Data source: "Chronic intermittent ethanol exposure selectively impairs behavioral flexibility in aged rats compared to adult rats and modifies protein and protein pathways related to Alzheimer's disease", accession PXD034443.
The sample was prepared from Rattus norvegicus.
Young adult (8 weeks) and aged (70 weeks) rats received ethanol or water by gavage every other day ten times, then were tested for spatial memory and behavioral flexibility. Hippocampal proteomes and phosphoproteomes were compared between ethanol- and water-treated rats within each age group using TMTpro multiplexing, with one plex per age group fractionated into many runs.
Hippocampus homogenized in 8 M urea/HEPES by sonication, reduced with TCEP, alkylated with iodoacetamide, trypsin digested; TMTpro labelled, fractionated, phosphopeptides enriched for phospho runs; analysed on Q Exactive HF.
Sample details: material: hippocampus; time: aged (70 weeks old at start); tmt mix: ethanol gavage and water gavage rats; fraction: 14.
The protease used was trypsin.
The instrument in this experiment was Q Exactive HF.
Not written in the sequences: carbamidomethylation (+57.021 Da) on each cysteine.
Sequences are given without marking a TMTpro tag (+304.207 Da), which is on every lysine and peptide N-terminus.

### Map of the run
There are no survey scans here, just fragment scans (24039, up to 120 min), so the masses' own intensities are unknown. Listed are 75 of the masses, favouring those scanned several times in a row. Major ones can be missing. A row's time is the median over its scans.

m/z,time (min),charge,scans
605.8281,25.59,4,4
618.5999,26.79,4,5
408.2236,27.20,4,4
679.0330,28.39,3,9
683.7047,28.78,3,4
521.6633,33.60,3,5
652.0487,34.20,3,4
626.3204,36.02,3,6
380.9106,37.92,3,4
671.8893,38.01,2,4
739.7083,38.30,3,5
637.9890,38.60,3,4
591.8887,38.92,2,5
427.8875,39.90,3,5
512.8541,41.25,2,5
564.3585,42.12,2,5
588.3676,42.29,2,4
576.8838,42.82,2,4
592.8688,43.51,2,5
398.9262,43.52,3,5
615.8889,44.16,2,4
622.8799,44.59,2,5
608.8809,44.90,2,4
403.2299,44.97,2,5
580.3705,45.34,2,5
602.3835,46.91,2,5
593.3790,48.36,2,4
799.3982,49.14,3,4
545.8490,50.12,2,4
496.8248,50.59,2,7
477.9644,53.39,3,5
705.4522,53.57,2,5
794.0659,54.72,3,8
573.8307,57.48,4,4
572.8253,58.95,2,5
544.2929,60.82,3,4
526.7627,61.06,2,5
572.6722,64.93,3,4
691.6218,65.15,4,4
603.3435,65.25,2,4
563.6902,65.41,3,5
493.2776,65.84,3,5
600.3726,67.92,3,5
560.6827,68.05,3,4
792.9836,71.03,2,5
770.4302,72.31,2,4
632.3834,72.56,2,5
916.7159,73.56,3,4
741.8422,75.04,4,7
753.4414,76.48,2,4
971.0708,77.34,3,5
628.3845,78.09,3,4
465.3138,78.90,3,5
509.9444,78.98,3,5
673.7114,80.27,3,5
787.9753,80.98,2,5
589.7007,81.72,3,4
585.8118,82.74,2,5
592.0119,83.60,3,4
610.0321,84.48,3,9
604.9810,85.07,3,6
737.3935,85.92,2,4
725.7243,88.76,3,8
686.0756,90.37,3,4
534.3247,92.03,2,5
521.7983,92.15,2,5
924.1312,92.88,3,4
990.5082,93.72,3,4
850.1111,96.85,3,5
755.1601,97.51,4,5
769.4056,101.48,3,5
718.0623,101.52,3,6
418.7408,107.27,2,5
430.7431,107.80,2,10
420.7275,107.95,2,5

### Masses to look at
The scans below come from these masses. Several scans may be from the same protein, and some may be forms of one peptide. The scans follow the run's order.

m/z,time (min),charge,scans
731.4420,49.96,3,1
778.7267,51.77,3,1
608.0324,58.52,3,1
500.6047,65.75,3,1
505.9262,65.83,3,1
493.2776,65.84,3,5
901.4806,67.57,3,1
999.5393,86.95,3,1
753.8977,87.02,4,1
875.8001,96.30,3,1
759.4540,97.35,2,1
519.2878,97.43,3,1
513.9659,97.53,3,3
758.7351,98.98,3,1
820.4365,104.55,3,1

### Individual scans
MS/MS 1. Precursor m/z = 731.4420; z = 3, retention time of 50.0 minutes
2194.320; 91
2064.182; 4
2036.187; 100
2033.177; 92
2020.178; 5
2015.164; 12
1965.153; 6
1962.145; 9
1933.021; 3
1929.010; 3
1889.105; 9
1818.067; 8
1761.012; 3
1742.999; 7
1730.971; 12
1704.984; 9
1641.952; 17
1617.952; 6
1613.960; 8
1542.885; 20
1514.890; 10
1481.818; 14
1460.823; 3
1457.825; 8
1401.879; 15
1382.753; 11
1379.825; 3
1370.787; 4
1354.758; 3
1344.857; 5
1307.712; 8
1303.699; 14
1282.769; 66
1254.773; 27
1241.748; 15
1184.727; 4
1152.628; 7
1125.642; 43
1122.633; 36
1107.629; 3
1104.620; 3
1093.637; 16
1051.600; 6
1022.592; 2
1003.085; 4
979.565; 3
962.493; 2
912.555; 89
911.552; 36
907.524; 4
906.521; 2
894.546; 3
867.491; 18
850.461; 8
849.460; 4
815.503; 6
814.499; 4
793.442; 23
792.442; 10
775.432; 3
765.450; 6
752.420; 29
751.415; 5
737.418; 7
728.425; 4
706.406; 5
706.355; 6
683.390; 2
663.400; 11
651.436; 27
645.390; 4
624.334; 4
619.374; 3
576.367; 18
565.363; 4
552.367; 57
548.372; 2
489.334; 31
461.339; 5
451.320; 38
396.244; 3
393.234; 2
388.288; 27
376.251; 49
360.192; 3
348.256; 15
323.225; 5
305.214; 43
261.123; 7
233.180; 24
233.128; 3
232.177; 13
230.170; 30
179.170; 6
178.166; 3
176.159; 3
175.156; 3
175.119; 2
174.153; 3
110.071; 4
Plausible peptides:
1. ALSSEGKPYVTK (0.99)
Fragment matches:
mz,ion
451.320,y1
552.367,y2
651.436,y3
814.499,y4
911.552,y5
376.251,b1
489.334,b2
576.367,b3
663.400,b4
792.442,b5
849.460,b6
645.390,b4-18
348.256,a1
461.339,a2
548.372,a3
360.192,internal PYV
619.374,internal EGK
706.406,internal SEGK
305.214,whole tag

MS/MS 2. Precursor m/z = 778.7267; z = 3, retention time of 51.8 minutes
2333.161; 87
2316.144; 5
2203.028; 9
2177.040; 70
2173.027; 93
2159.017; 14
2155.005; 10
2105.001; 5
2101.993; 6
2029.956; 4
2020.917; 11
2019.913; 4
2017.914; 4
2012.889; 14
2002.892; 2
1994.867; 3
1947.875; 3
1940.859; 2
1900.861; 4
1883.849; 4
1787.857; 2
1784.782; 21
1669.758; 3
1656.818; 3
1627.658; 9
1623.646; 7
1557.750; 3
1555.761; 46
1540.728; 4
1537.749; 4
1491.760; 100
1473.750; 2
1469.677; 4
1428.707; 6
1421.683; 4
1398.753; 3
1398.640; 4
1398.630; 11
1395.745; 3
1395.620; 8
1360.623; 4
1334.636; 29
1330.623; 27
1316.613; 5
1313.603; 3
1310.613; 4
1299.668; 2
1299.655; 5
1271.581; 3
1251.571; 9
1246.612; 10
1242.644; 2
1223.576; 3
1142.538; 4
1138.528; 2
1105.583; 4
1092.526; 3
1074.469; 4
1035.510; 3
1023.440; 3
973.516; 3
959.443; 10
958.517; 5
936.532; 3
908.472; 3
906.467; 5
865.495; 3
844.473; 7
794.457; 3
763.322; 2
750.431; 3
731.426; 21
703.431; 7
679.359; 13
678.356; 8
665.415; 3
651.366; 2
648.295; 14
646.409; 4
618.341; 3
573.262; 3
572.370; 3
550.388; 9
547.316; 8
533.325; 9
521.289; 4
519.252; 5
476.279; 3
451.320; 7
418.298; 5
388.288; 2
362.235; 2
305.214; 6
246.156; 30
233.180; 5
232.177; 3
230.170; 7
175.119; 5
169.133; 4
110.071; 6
Plausible peptides: none found

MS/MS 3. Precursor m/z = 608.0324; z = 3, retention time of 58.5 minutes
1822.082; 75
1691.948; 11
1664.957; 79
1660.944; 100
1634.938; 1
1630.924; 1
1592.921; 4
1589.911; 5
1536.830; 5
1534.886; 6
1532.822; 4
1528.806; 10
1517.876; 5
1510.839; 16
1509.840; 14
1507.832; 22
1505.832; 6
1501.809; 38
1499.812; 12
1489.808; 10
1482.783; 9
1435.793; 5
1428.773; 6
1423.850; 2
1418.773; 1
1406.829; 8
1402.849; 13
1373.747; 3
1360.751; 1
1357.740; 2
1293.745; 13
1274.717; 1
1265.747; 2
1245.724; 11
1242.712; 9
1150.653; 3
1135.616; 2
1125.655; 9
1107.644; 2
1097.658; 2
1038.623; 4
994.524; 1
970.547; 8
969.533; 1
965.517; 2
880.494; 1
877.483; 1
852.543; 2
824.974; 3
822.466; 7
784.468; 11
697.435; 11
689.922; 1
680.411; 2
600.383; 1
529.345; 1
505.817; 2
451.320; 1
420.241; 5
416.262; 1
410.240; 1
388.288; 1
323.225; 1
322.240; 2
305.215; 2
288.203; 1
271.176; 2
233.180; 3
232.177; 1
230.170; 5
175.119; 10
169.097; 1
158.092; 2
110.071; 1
Plausible peptides:
1. DKWSPALQIR (0.99)
Fragment matches:
mz,ion
175.119,y1
288.203,y2
416.262,y3
529.345,y4
600.383,y5
697.435,y6
784.468,y7
970.547,y8
1402.849,y9
420.241,b1
852.543,b2
1038.623,b3
1125.655,b4
1293.745,b6
1406.829,b7
1534.886,b8
158.092,y1-17
271.176,y2-17
680.411,y6-17
1107.644,b4-18
1097.658,a4
1265.747,a6
1822.082,p
305.215,whole tag

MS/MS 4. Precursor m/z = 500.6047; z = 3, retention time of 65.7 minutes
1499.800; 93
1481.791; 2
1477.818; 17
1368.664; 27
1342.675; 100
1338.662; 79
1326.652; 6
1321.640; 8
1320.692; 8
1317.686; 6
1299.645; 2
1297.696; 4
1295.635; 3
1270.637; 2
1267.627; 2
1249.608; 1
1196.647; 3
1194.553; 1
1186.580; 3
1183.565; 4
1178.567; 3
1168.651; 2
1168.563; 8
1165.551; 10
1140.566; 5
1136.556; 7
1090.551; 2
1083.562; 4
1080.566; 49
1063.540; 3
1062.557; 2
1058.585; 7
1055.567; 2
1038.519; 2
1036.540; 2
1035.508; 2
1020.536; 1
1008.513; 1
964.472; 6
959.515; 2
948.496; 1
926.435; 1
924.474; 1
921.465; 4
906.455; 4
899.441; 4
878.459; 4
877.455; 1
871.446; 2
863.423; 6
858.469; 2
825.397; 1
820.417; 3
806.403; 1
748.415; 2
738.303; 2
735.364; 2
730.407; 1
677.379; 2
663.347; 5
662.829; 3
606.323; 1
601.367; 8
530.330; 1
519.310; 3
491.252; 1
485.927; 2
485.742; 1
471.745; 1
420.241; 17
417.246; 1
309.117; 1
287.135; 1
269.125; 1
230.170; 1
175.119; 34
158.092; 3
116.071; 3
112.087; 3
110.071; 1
Plausible peptides:
1. DVTGAEALLER and a sodium ion in place of a proton (+21.982 Da), position not fixed by the fragments (0.90)
Fragment matches:
mz,ion
175.119,y1
417.246,y3
530.330,y4
601.367,y5
491.252,y9(2+)
1080.566,y10
420.241,b1
519.310,b2
677.379,b4
748.415,b5
899.441,b6
1083.562,b8
1196.647,b9
158.092,y1-17
287.135,y2-17
735.364,y6-17
806.403,y7-17
863.423,y8-17
964.472,y9-17
1062.557,y10-18
1063.540,y10-17
730.407,b5-18
871.446,a6
1055.567,a8
1168.651,a9
1499.800,p
112.087,immonium R-17

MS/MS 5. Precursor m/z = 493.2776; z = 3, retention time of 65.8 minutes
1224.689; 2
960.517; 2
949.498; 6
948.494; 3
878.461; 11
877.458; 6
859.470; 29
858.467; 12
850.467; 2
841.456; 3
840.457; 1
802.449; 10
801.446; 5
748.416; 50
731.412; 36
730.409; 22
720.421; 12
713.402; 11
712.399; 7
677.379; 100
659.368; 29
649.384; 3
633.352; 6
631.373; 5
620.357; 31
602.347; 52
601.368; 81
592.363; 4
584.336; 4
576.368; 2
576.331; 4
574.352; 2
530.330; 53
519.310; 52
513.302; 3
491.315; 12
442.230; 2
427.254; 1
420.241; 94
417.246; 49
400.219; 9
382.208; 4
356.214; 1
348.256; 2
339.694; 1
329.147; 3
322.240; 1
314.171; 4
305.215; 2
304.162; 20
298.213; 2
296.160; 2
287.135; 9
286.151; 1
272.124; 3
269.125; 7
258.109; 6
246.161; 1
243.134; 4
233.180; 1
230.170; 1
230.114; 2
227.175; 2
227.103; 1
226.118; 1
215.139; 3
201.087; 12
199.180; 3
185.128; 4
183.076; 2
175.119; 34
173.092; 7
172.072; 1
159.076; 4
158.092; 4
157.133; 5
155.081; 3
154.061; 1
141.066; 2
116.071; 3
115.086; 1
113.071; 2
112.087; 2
Relative to scan 4, the neutral mass is about 21.98 Da lighter. Recurring here: scan 4's b1, b2, b4, b5, y1, y3, y4 and y5. Moved by the same mass: that scan's b6 to 877.458.
Plausible peptides:
1. DVTGAEALLER (0.99)
Fragment matches:
mz,ion
175.119,y1
304.162,y2
417.246,y3
530.330,y4
601.368,y5
730.409,y6
801.446,y7
858.467,y8
420.241,b1
519.310,b2
620.357,b3
677.379,b4
748.416,b5
877.458,b6
948.494,b7
158.092,y1-17
286.151,y2-18
287.135,y2-17
400.219,y3-17
513.302,y4-17
584.336,y5-17
712.399,y6-18
840.457,y8-18
602.347,b3-18
659.368,b4-18
491.315,a2
592.363,a3
649.384,a4
720.421,a5
141.066,internal TG-18
157.133,internal AL-28
159.076,internal TG
173.092,internal AE-28
183.076,internal AE-18
185.128,internal AL
199.180,internal LL-28
201.087,internal AE
215.139,internal LE-28
227.175,internal LL
230.114,internal TGA
243.134,internal LE
258.109,internal GAE
272.124,internal AEA
296.160,internal EAL-18
298.213,internal ALL
314.171,internal EAL
329.147,internal GAEA
427.254,internal EALL
112.087,immonium R-17
305.215,whole tag

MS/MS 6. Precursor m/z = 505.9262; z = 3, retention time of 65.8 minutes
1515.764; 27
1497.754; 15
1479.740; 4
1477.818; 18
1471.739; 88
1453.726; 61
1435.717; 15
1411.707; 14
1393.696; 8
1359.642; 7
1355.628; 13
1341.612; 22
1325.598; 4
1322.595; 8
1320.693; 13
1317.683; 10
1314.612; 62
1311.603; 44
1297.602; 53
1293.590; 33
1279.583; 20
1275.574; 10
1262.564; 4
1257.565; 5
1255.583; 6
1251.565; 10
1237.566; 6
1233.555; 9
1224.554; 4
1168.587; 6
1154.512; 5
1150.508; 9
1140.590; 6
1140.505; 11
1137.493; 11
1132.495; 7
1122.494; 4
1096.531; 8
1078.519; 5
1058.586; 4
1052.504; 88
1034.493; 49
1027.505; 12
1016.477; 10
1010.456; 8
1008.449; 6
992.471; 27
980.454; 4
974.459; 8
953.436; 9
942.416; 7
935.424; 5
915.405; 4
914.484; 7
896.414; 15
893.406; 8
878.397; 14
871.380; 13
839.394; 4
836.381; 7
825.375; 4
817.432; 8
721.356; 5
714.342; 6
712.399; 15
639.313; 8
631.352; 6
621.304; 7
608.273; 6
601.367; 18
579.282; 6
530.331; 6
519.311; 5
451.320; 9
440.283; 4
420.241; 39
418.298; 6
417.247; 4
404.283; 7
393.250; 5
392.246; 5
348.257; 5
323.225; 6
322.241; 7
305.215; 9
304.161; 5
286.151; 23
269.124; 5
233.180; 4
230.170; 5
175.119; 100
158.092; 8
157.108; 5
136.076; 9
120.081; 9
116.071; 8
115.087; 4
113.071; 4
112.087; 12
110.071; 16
Relative to scan 5, the neutral mass is about 37.95 Da heavier. The peaks in common include that scan's b1, b2, y1, y2, y3, y4 and y5. Shifted by that mass: that scan's b6 to 915.405, y7 to 839.394, y8 to 896.414.
Plausible peptides:
1. DVTGAEALLER plus a calcium ion in place of two protons (+37.947 Da), site not determined (0.90)
Fragment matches:
mz,ion
175.119,y1
304.161,y2
417.247,y3
530.331,y4
601.367,y5
839.394,y7
896.414,y8
1096.531,y10
420.241,b1
519.311,b2
915.405,b6
157.108,y1-18
158.092,y1-17
286.151,y2-18
878.397,y8-18
1078.519,y10-18
392.246,a1
1515.764,p
112.087,immonium R-17
305.215,whole tag

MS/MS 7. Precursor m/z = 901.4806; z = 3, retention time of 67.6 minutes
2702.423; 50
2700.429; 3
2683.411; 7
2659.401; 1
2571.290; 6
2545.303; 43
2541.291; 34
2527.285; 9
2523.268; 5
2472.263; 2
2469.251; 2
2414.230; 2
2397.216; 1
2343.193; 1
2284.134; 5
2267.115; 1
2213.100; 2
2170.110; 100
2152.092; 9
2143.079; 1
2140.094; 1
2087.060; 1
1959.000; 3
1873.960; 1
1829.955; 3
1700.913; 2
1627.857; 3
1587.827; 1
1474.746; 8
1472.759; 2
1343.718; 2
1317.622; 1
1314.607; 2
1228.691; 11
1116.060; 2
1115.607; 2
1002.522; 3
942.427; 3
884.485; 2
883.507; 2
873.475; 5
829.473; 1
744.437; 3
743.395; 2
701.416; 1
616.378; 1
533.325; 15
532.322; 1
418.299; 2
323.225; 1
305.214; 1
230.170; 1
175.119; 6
Plausible peptides:
1. LDPAQSASREN[Deamidated]LLEEQGSIALR (0.99)
Fragment matches:
mz,ion
175.119,y1
616.378,y6
744.437,y7
873.475,y8
1002.522,y9
1115.607,y10
1228.691,y11
1343.718,y12
1472.759,y13
1873.960,y17
2170.110,y20
418.299,b1
533.325,b2
701.416,b4
829.473,b5
1474.746,b11
1587.827,b12
1700.913,b13
1829.955,b14
1959.000,b15
2087.060,b16
1116.060,b18(2+)
2152.092,y20-18
2267.115,y21-18
2213.100,b18-18
2397.216,b20-18
2702.423,p
305.214,whole tag

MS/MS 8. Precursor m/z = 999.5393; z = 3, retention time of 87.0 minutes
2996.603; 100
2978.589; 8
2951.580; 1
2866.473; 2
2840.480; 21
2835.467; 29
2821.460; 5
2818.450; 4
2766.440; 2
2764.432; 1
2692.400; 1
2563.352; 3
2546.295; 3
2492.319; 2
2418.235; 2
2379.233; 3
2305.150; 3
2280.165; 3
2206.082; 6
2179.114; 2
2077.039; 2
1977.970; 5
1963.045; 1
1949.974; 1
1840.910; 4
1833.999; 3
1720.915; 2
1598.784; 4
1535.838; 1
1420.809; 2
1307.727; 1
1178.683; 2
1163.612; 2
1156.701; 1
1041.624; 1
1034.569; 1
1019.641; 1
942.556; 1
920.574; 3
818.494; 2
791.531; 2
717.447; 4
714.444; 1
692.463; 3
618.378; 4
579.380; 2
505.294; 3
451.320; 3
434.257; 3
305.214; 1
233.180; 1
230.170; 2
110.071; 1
Plausible peptides:
1. EAIVTSEELGQDLEHVEVLQK and a sodium ion in place of a proton (+21.982 Da), position not fixed by the fragments (0.90)
Fragment matches:
mz,ion
451.320,y1
579.380,y2
692.463,y3
791.531,y4
920.574,y5
1019.641,y6
1156.701,y7
1535.838,y10
1720.915,y12
1833.999,y13
1963.045,y14
2179.114,y16
2280.165,y17
2379.233,y18
2492.319,y19
2563.352,y20
434.257,b1
505.294,b2
618.378,b3
717.447,b4
818.494,b5
1034.569,b7
1163.612,b8
1598.784,b12
1840.910,b14
1977.970,b15
2077.039,b16
2206.082,b17
2305.150,b18
2418.235,b19
2546.295,b20
1949.974,a15
2996.603,p
110.071,immonium H
305.214,whole tag

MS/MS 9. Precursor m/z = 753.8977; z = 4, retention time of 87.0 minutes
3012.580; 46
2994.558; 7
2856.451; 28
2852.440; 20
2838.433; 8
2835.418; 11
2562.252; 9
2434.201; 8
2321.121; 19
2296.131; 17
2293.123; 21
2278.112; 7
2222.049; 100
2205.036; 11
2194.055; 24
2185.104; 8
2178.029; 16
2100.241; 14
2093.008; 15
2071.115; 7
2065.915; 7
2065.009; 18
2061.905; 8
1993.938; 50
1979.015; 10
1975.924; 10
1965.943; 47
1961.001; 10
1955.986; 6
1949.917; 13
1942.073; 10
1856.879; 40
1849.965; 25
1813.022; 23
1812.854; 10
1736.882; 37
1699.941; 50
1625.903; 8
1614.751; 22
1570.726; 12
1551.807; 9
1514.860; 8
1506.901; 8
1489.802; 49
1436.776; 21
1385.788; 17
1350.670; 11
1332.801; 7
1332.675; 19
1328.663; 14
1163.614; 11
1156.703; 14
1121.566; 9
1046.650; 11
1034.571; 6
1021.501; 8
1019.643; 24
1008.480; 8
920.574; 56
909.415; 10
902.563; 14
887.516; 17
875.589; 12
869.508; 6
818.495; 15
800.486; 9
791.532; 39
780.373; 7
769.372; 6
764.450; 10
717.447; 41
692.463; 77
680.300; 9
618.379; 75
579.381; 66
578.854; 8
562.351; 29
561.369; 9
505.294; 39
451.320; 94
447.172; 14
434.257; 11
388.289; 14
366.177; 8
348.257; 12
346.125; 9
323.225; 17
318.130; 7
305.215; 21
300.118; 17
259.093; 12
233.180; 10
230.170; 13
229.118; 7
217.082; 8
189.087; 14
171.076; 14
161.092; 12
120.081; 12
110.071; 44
Compared with scan 8, the neutral mass is about 15.97 Da heavier. The peaks in common include that scan's b8, y1, y2, y3, y4, y5, y6 and y7. Moved by the same mass: scan 8's b12 to 1614.751, b14 to 1856.879, b15 to 1993.938, b16 to 2093.008, b17 to 2222.049.
Plausible peptides:
1. EAIVTSEELGQDLEHVEVLQK with a calcium ion in place of two protons (+37.947 Da); the site is not settled (0.90)
Fragment matches:
mz,ion
451.320,y1
579.381,y2
692.463,y3
791.532,y4
920.574,y5
1019.643,y6
1156.703,y7
578.854,y7(2+)
1551.807,y10
1736.882,y12
1849.965,y13
1979.015,y14
2296.131,y17
434.257,b1
505.294,b2
618.379,b3
717.447,b4
818.495,b5
1034.571,b7
1163.614,b8
1614.751,b12
1856.879,b14
1993.938,b15
2093.008,b16
2222.049,b17
2321.121,b18
2434.201,b19
2562.252,b20
561.369,y2-18
562.351,y2-17
902.563,y5-18
1961.001,y14-18
2278.112,y17-18
800.486,b5-18
887.516,b6-18
1975.924,b15-18
2205.036,b17-17
1965.943,a15
2065.009,a16
2194.055,a17
2293.123,a18
3012.580,p
161.092,internal TS-28
171.076,internal TS-18
189.087,internal TS
217.082,internal SE
229.118,internal VE
259.093,internal EE
300.118,internal TSE-18
318.130,internal TSE
346.125,internal SEE
366.177,internal EHV
447.172,internal TSEE
110.071,immonium H
305.215,whole tag

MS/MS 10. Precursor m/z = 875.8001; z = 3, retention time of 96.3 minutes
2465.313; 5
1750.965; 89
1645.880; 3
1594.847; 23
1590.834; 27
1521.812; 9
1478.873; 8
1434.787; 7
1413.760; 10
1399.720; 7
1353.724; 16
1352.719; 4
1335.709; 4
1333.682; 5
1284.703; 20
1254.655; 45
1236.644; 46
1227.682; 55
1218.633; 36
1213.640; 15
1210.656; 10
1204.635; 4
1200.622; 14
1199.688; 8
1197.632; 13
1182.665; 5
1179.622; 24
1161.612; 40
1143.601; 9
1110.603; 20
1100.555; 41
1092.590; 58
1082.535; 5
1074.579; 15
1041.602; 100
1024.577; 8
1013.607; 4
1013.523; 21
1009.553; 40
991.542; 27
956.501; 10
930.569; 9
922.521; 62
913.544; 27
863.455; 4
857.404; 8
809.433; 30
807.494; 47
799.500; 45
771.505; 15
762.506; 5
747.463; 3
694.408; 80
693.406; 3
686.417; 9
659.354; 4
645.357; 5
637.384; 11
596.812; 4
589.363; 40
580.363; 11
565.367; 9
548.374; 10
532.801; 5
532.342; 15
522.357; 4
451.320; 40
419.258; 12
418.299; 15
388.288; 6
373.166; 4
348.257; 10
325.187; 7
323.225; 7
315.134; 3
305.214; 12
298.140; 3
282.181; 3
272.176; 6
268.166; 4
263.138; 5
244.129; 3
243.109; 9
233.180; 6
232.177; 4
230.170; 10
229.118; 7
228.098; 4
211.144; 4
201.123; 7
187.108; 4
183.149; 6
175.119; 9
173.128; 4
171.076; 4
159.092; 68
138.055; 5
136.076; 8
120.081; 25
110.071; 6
Plausible peptides: no confident match

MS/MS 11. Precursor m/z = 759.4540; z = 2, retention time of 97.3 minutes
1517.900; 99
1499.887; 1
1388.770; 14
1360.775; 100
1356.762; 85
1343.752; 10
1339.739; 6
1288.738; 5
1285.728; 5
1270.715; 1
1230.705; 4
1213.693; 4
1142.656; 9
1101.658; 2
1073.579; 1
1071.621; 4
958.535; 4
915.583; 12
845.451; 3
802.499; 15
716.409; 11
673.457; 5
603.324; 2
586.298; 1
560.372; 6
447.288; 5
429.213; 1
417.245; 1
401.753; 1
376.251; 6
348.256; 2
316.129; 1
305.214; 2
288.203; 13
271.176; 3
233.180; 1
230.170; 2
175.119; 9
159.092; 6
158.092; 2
Plausible peptides:
1. AALLELWELR (0.99)
Fragment matches:
mz,ion
175.119,y1
288.203,y2
417.245,y3
603.324,y4
716.409,y5
845.451,y6
958.535,y7
1071.621,y8
1142.656,y9
376.251,b1
447.288,b2
560.372,b3
673.457,b4
802.499,b5
915.583,b6
1101.658,b7
1230.705,b8
158.092,y1-17
271.176,y2-17
586.298,y4-17
348.256,a1
1517.900,p
429.213,internal ELW
159.092,immonium W
305.214,whole tag

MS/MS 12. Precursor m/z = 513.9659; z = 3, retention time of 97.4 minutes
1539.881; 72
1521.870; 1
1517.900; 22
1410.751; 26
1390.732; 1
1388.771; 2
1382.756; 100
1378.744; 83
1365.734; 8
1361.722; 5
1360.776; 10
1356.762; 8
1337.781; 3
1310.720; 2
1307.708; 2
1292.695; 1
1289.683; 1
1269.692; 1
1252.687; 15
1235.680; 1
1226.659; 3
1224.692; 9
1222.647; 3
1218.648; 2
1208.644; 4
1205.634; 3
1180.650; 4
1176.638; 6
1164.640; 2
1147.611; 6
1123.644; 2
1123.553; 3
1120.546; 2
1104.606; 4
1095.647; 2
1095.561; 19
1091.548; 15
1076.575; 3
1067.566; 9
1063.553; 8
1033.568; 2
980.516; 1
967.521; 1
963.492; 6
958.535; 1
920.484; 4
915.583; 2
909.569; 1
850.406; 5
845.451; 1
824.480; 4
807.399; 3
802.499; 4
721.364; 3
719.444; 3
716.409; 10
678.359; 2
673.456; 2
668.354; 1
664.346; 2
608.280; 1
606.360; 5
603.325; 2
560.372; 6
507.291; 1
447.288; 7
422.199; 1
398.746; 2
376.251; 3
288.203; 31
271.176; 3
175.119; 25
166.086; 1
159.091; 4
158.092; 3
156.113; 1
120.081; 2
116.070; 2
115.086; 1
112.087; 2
Compared with scan 11, this peptide measures about 21.98 Da heavier. Recurring here: that scan's b1, b2, b3, b4, y1, y2, y4 and y5. Moved by the same mass: that scan's b5 to 824.480, b7 to 1123.644, b8 to 1252.687, y7 to 980.516, y9 to 1164.640.
Plausible peptides:
1. AALLELWELR + a sodium ion in place of a proton (+21.982 Da) (site open) (0.90)
Fragment matches:
mz,ion
175.119,y1
288.203,y2
603.325,y4
716.409,y5
980.516,y7
1164.640,y9
376.251,b1
447.288,b2
560.372,b3
673.456,b4
824.480,b5
1123.644,b7
1252.687,b8
158.092,y1-17
271.176,y2-17
850.406,y6-17
963.492,y7-17
1076.575,y8-17
1147.611,y9-17
1095.647,a7
1224.692,a8
1539.881,p
112.087,immonium R-17
159.091,immonium W

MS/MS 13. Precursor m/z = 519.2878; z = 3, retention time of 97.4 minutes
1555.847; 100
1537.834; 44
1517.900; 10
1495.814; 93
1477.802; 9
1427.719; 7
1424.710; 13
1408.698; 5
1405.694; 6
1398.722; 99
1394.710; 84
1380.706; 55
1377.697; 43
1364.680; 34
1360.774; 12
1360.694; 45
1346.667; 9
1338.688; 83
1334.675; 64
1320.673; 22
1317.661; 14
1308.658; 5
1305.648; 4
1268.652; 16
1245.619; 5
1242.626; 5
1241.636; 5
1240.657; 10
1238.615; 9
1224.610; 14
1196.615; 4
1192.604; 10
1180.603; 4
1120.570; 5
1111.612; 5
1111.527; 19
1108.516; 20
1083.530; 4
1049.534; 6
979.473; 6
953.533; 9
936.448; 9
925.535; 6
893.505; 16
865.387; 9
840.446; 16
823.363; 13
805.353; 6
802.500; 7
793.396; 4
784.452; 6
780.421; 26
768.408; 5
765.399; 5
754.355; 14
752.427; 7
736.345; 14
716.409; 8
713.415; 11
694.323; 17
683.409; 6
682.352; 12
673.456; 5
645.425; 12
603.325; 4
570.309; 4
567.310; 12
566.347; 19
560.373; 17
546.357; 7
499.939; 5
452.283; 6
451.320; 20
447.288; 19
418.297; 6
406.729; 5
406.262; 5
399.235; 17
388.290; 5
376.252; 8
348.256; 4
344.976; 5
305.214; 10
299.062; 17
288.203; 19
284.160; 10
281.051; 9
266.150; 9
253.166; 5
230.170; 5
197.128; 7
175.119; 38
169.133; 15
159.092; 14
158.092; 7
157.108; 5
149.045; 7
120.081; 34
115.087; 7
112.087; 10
Plausible peptides:
1. AALLELWELR with a calcium ion in place of two protons (+37.947 Da); the site is not settled (0.40)
2. anything else (0.60)
Fragment matches:
mz,ion
175.119,y1
288.203,y2
603.325,y4
716.409,y5
1180.603,y9
376.252,b1
447.288,b2
560.373,b3
673.456,b4
840.446,b5
953.533,b6
1268.652,b8
157.108,y1-18
158.092,y1-17
399.235,y3-18
865.387,y6-18
348.256,a1
925.535,a6
1240.657,a8
1555.847,p
112.087,immonium R-17
159.092,immonium W
305.214,whole tag

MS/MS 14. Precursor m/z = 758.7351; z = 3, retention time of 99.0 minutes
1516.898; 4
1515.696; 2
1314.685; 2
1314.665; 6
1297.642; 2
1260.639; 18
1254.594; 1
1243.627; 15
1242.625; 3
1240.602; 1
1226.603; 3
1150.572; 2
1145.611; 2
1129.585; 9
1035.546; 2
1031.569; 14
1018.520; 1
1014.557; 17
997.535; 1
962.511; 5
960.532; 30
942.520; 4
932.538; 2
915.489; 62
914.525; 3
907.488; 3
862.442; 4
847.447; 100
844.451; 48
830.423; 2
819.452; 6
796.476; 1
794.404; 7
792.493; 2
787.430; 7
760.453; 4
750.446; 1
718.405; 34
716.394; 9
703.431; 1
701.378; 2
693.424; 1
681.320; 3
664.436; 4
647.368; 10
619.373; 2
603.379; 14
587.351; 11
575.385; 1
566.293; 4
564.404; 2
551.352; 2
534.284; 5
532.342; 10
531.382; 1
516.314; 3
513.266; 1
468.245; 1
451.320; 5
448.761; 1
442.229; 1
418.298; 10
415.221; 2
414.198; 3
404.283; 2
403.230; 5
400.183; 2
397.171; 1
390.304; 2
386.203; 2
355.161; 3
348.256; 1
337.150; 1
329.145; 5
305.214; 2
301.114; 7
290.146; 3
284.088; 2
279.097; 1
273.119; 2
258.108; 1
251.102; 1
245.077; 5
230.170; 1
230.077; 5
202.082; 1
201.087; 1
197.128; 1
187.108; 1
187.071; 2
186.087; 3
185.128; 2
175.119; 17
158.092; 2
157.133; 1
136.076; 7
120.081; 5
Plausible peptides:
1. INADELANDVAGAEALLDR (0.99)
Fragment matches:
mz,ion
175.119,y1
290.146,y2
403.230,y3
516.314,y4
587.351,y5
716.394,y6
787.430,y7
844.451,y8
915.489,y9
1014.557,y10
1129.585,y11
1243.627,y12
1314.665,y13
418.298,b1
532.342,b2
603.379,b3
718.405,b4
847.447,b5
960.532,b6
1031.569,b7
1145.611,b8
1260.639,b9
158.092,y1-17
273.119,y2-17
386.203,y3-17
997.535,y10-17
1226.603,y12-17
1297.642,y13-17
701.378,b4-17
830.423,b5-17
942.520,b6-18
1242.625,b9-18
390.304,a1
575.385,a3
819.452,a5
932.538,a6
157.133,internal LA-28
185.128,internal LA
186.087,internal NA
187.071,internal AD
201.087,internal AE
202.082,internal ND-28
230.077,internal ND
245.077,internal DE
258.108,internal GAE
301.114,internal NAD
329.145,internal NDV
400.183,internal ANDV
414.198,internal LAND
305.214,whole tag

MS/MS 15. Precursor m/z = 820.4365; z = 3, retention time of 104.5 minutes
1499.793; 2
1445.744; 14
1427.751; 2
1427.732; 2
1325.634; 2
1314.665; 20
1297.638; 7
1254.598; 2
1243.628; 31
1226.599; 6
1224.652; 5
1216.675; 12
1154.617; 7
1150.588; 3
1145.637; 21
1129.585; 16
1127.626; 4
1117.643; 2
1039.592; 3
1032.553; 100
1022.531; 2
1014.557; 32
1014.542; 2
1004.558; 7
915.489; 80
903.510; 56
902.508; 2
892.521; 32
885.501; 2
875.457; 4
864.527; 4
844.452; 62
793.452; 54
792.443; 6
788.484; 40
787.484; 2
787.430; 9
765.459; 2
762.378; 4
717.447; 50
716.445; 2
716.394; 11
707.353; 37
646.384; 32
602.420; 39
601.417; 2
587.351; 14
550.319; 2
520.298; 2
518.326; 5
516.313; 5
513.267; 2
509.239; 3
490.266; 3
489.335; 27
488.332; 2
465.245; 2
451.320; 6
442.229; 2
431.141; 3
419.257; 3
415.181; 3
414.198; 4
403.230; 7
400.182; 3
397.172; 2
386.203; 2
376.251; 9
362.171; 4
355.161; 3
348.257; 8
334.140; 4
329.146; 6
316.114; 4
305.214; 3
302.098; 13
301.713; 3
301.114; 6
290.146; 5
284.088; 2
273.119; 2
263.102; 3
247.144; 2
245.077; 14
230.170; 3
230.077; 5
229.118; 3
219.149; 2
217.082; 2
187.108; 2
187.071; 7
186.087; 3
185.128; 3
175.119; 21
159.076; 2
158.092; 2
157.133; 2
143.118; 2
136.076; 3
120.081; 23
Compared with scan 14, this peptide measures about 185.10 Da heavier. Shared peaks include that scan's y6, y7, y8, y9, y10, y11, y12 and y13. Moved by the same mass: scan 14's b2 to 717.447 (b4 here), b3 to 788.484 (b5 here), b4 to 903.510 (b6 here), b5 to 1032.553 (b7 here), b6 to 1145.637 (b8 here).
Plausible peptides:
1. ALIN[Deamidated]ADELANDVAGAEALLDR (0.99)
Fragment matches:
mz,ion
175.119,y1
290.146,y2
403.230,y3
516.313,y4
587.351,y5
716.394,y6
787.430,y7
844.452,y8
915.489,y9
1014.557,y10
1129.585,y11
1243.628,y12
1314.665,y13
1427.751,y14
376.251,b1
489.335,b2
602.420,b3
717.447,b4
788.484,b5
903.510,b6
1032.553,b7
1145.637,b8
1216.675,b9
1445.744,b11
158.092,y1-17
273.119,y2-17
386.203,y3-17
1226.599,y12-17
1297.638,y13-17
885.501,b6-18
1014.542,b7-18
1127.626,b8-18
1427.732,b11-18
348.257,a1
1004.558,a7
1117.643,a8
157.133,internal LA-28
159.076,internal N[Deamidated]A-28
185.128,internal LA
186.087,internal AN
187.071,internal N[Deamidated]A
217.082,internal DE-28
229.118,internal IN[Deamidated]
230.077,internal ND
245.077,internal DE
301.114,internal AND
302.098,internal N[Deamidated]AD
316.114,internal ADE
329.146,internal NDV
400.182,internal ANDV
414.198,internal LAND
415.181,internal IN[Deamidated]AD
431.141,internal N[Deamidated]ADE
305.214,whole tag

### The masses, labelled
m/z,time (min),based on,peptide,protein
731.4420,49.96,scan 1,ALSSEGKPYVTK,Sptan1
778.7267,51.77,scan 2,not assigned,-
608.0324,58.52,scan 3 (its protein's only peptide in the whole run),DKWSPALQIR,Ube2n (rests on one peptide)
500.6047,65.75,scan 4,"DVTGAEALLER plus a sodium ion in place of a proton (+21.982 Da), site not determined",Sptan1
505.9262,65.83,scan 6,DVTGAEALLER with a calcium ion in place of two protons (+37.947 Da) (unlocalised),Sptan1
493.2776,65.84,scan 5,DVTGAEALLER,Sptan1
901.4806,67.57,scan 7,LDPAQSASREN[Deamidated]LLEEQGSIALR,Sptan1
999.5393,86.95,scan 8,EAIVTSEELGQDLEHVEVLQK + a sodium ion in place of a proton (+21.982 Da) (site open),Sptan1
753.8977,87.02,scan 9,"EAIVTSEELGQDLEHVEVLQK, carrying a calcium ion in place of two protons (+37.947 Da) at an undetermined site",Sptan1
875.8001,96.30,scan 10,not assigned,-
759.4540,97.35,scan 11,AALLELWELR,Sptan1
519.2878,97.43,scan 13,"AALLELWELR plus a calcium ion in place of two protons (+37.947 Da), site not determined (only a guess)","Sptan1, if the peptide is right"
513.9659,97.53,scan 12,AALLELWELR + a sodium ion in place of a proton (+21.982 Da) (site open),Sptan1
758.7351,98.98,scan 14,INADELANDVAGAEALLDR,Sptan1
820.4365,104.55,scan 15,ALIN[Deamidated]ADELANDVAGAEALLDR,Sptan1

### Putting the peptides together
- Scans 1, 4, 5, 6, 7, 8, 9, 11, 12, 14 and 15: 7 peptides of Spectrin alpha chain, non-erythrocytic 1 (Sptan1, P16086). These scans cover residues 169-189, 382-402, 450-459, 1024-1045, 1370-1380 and 2415-2426 of its 2472 residues. Scan 13 may belong here too.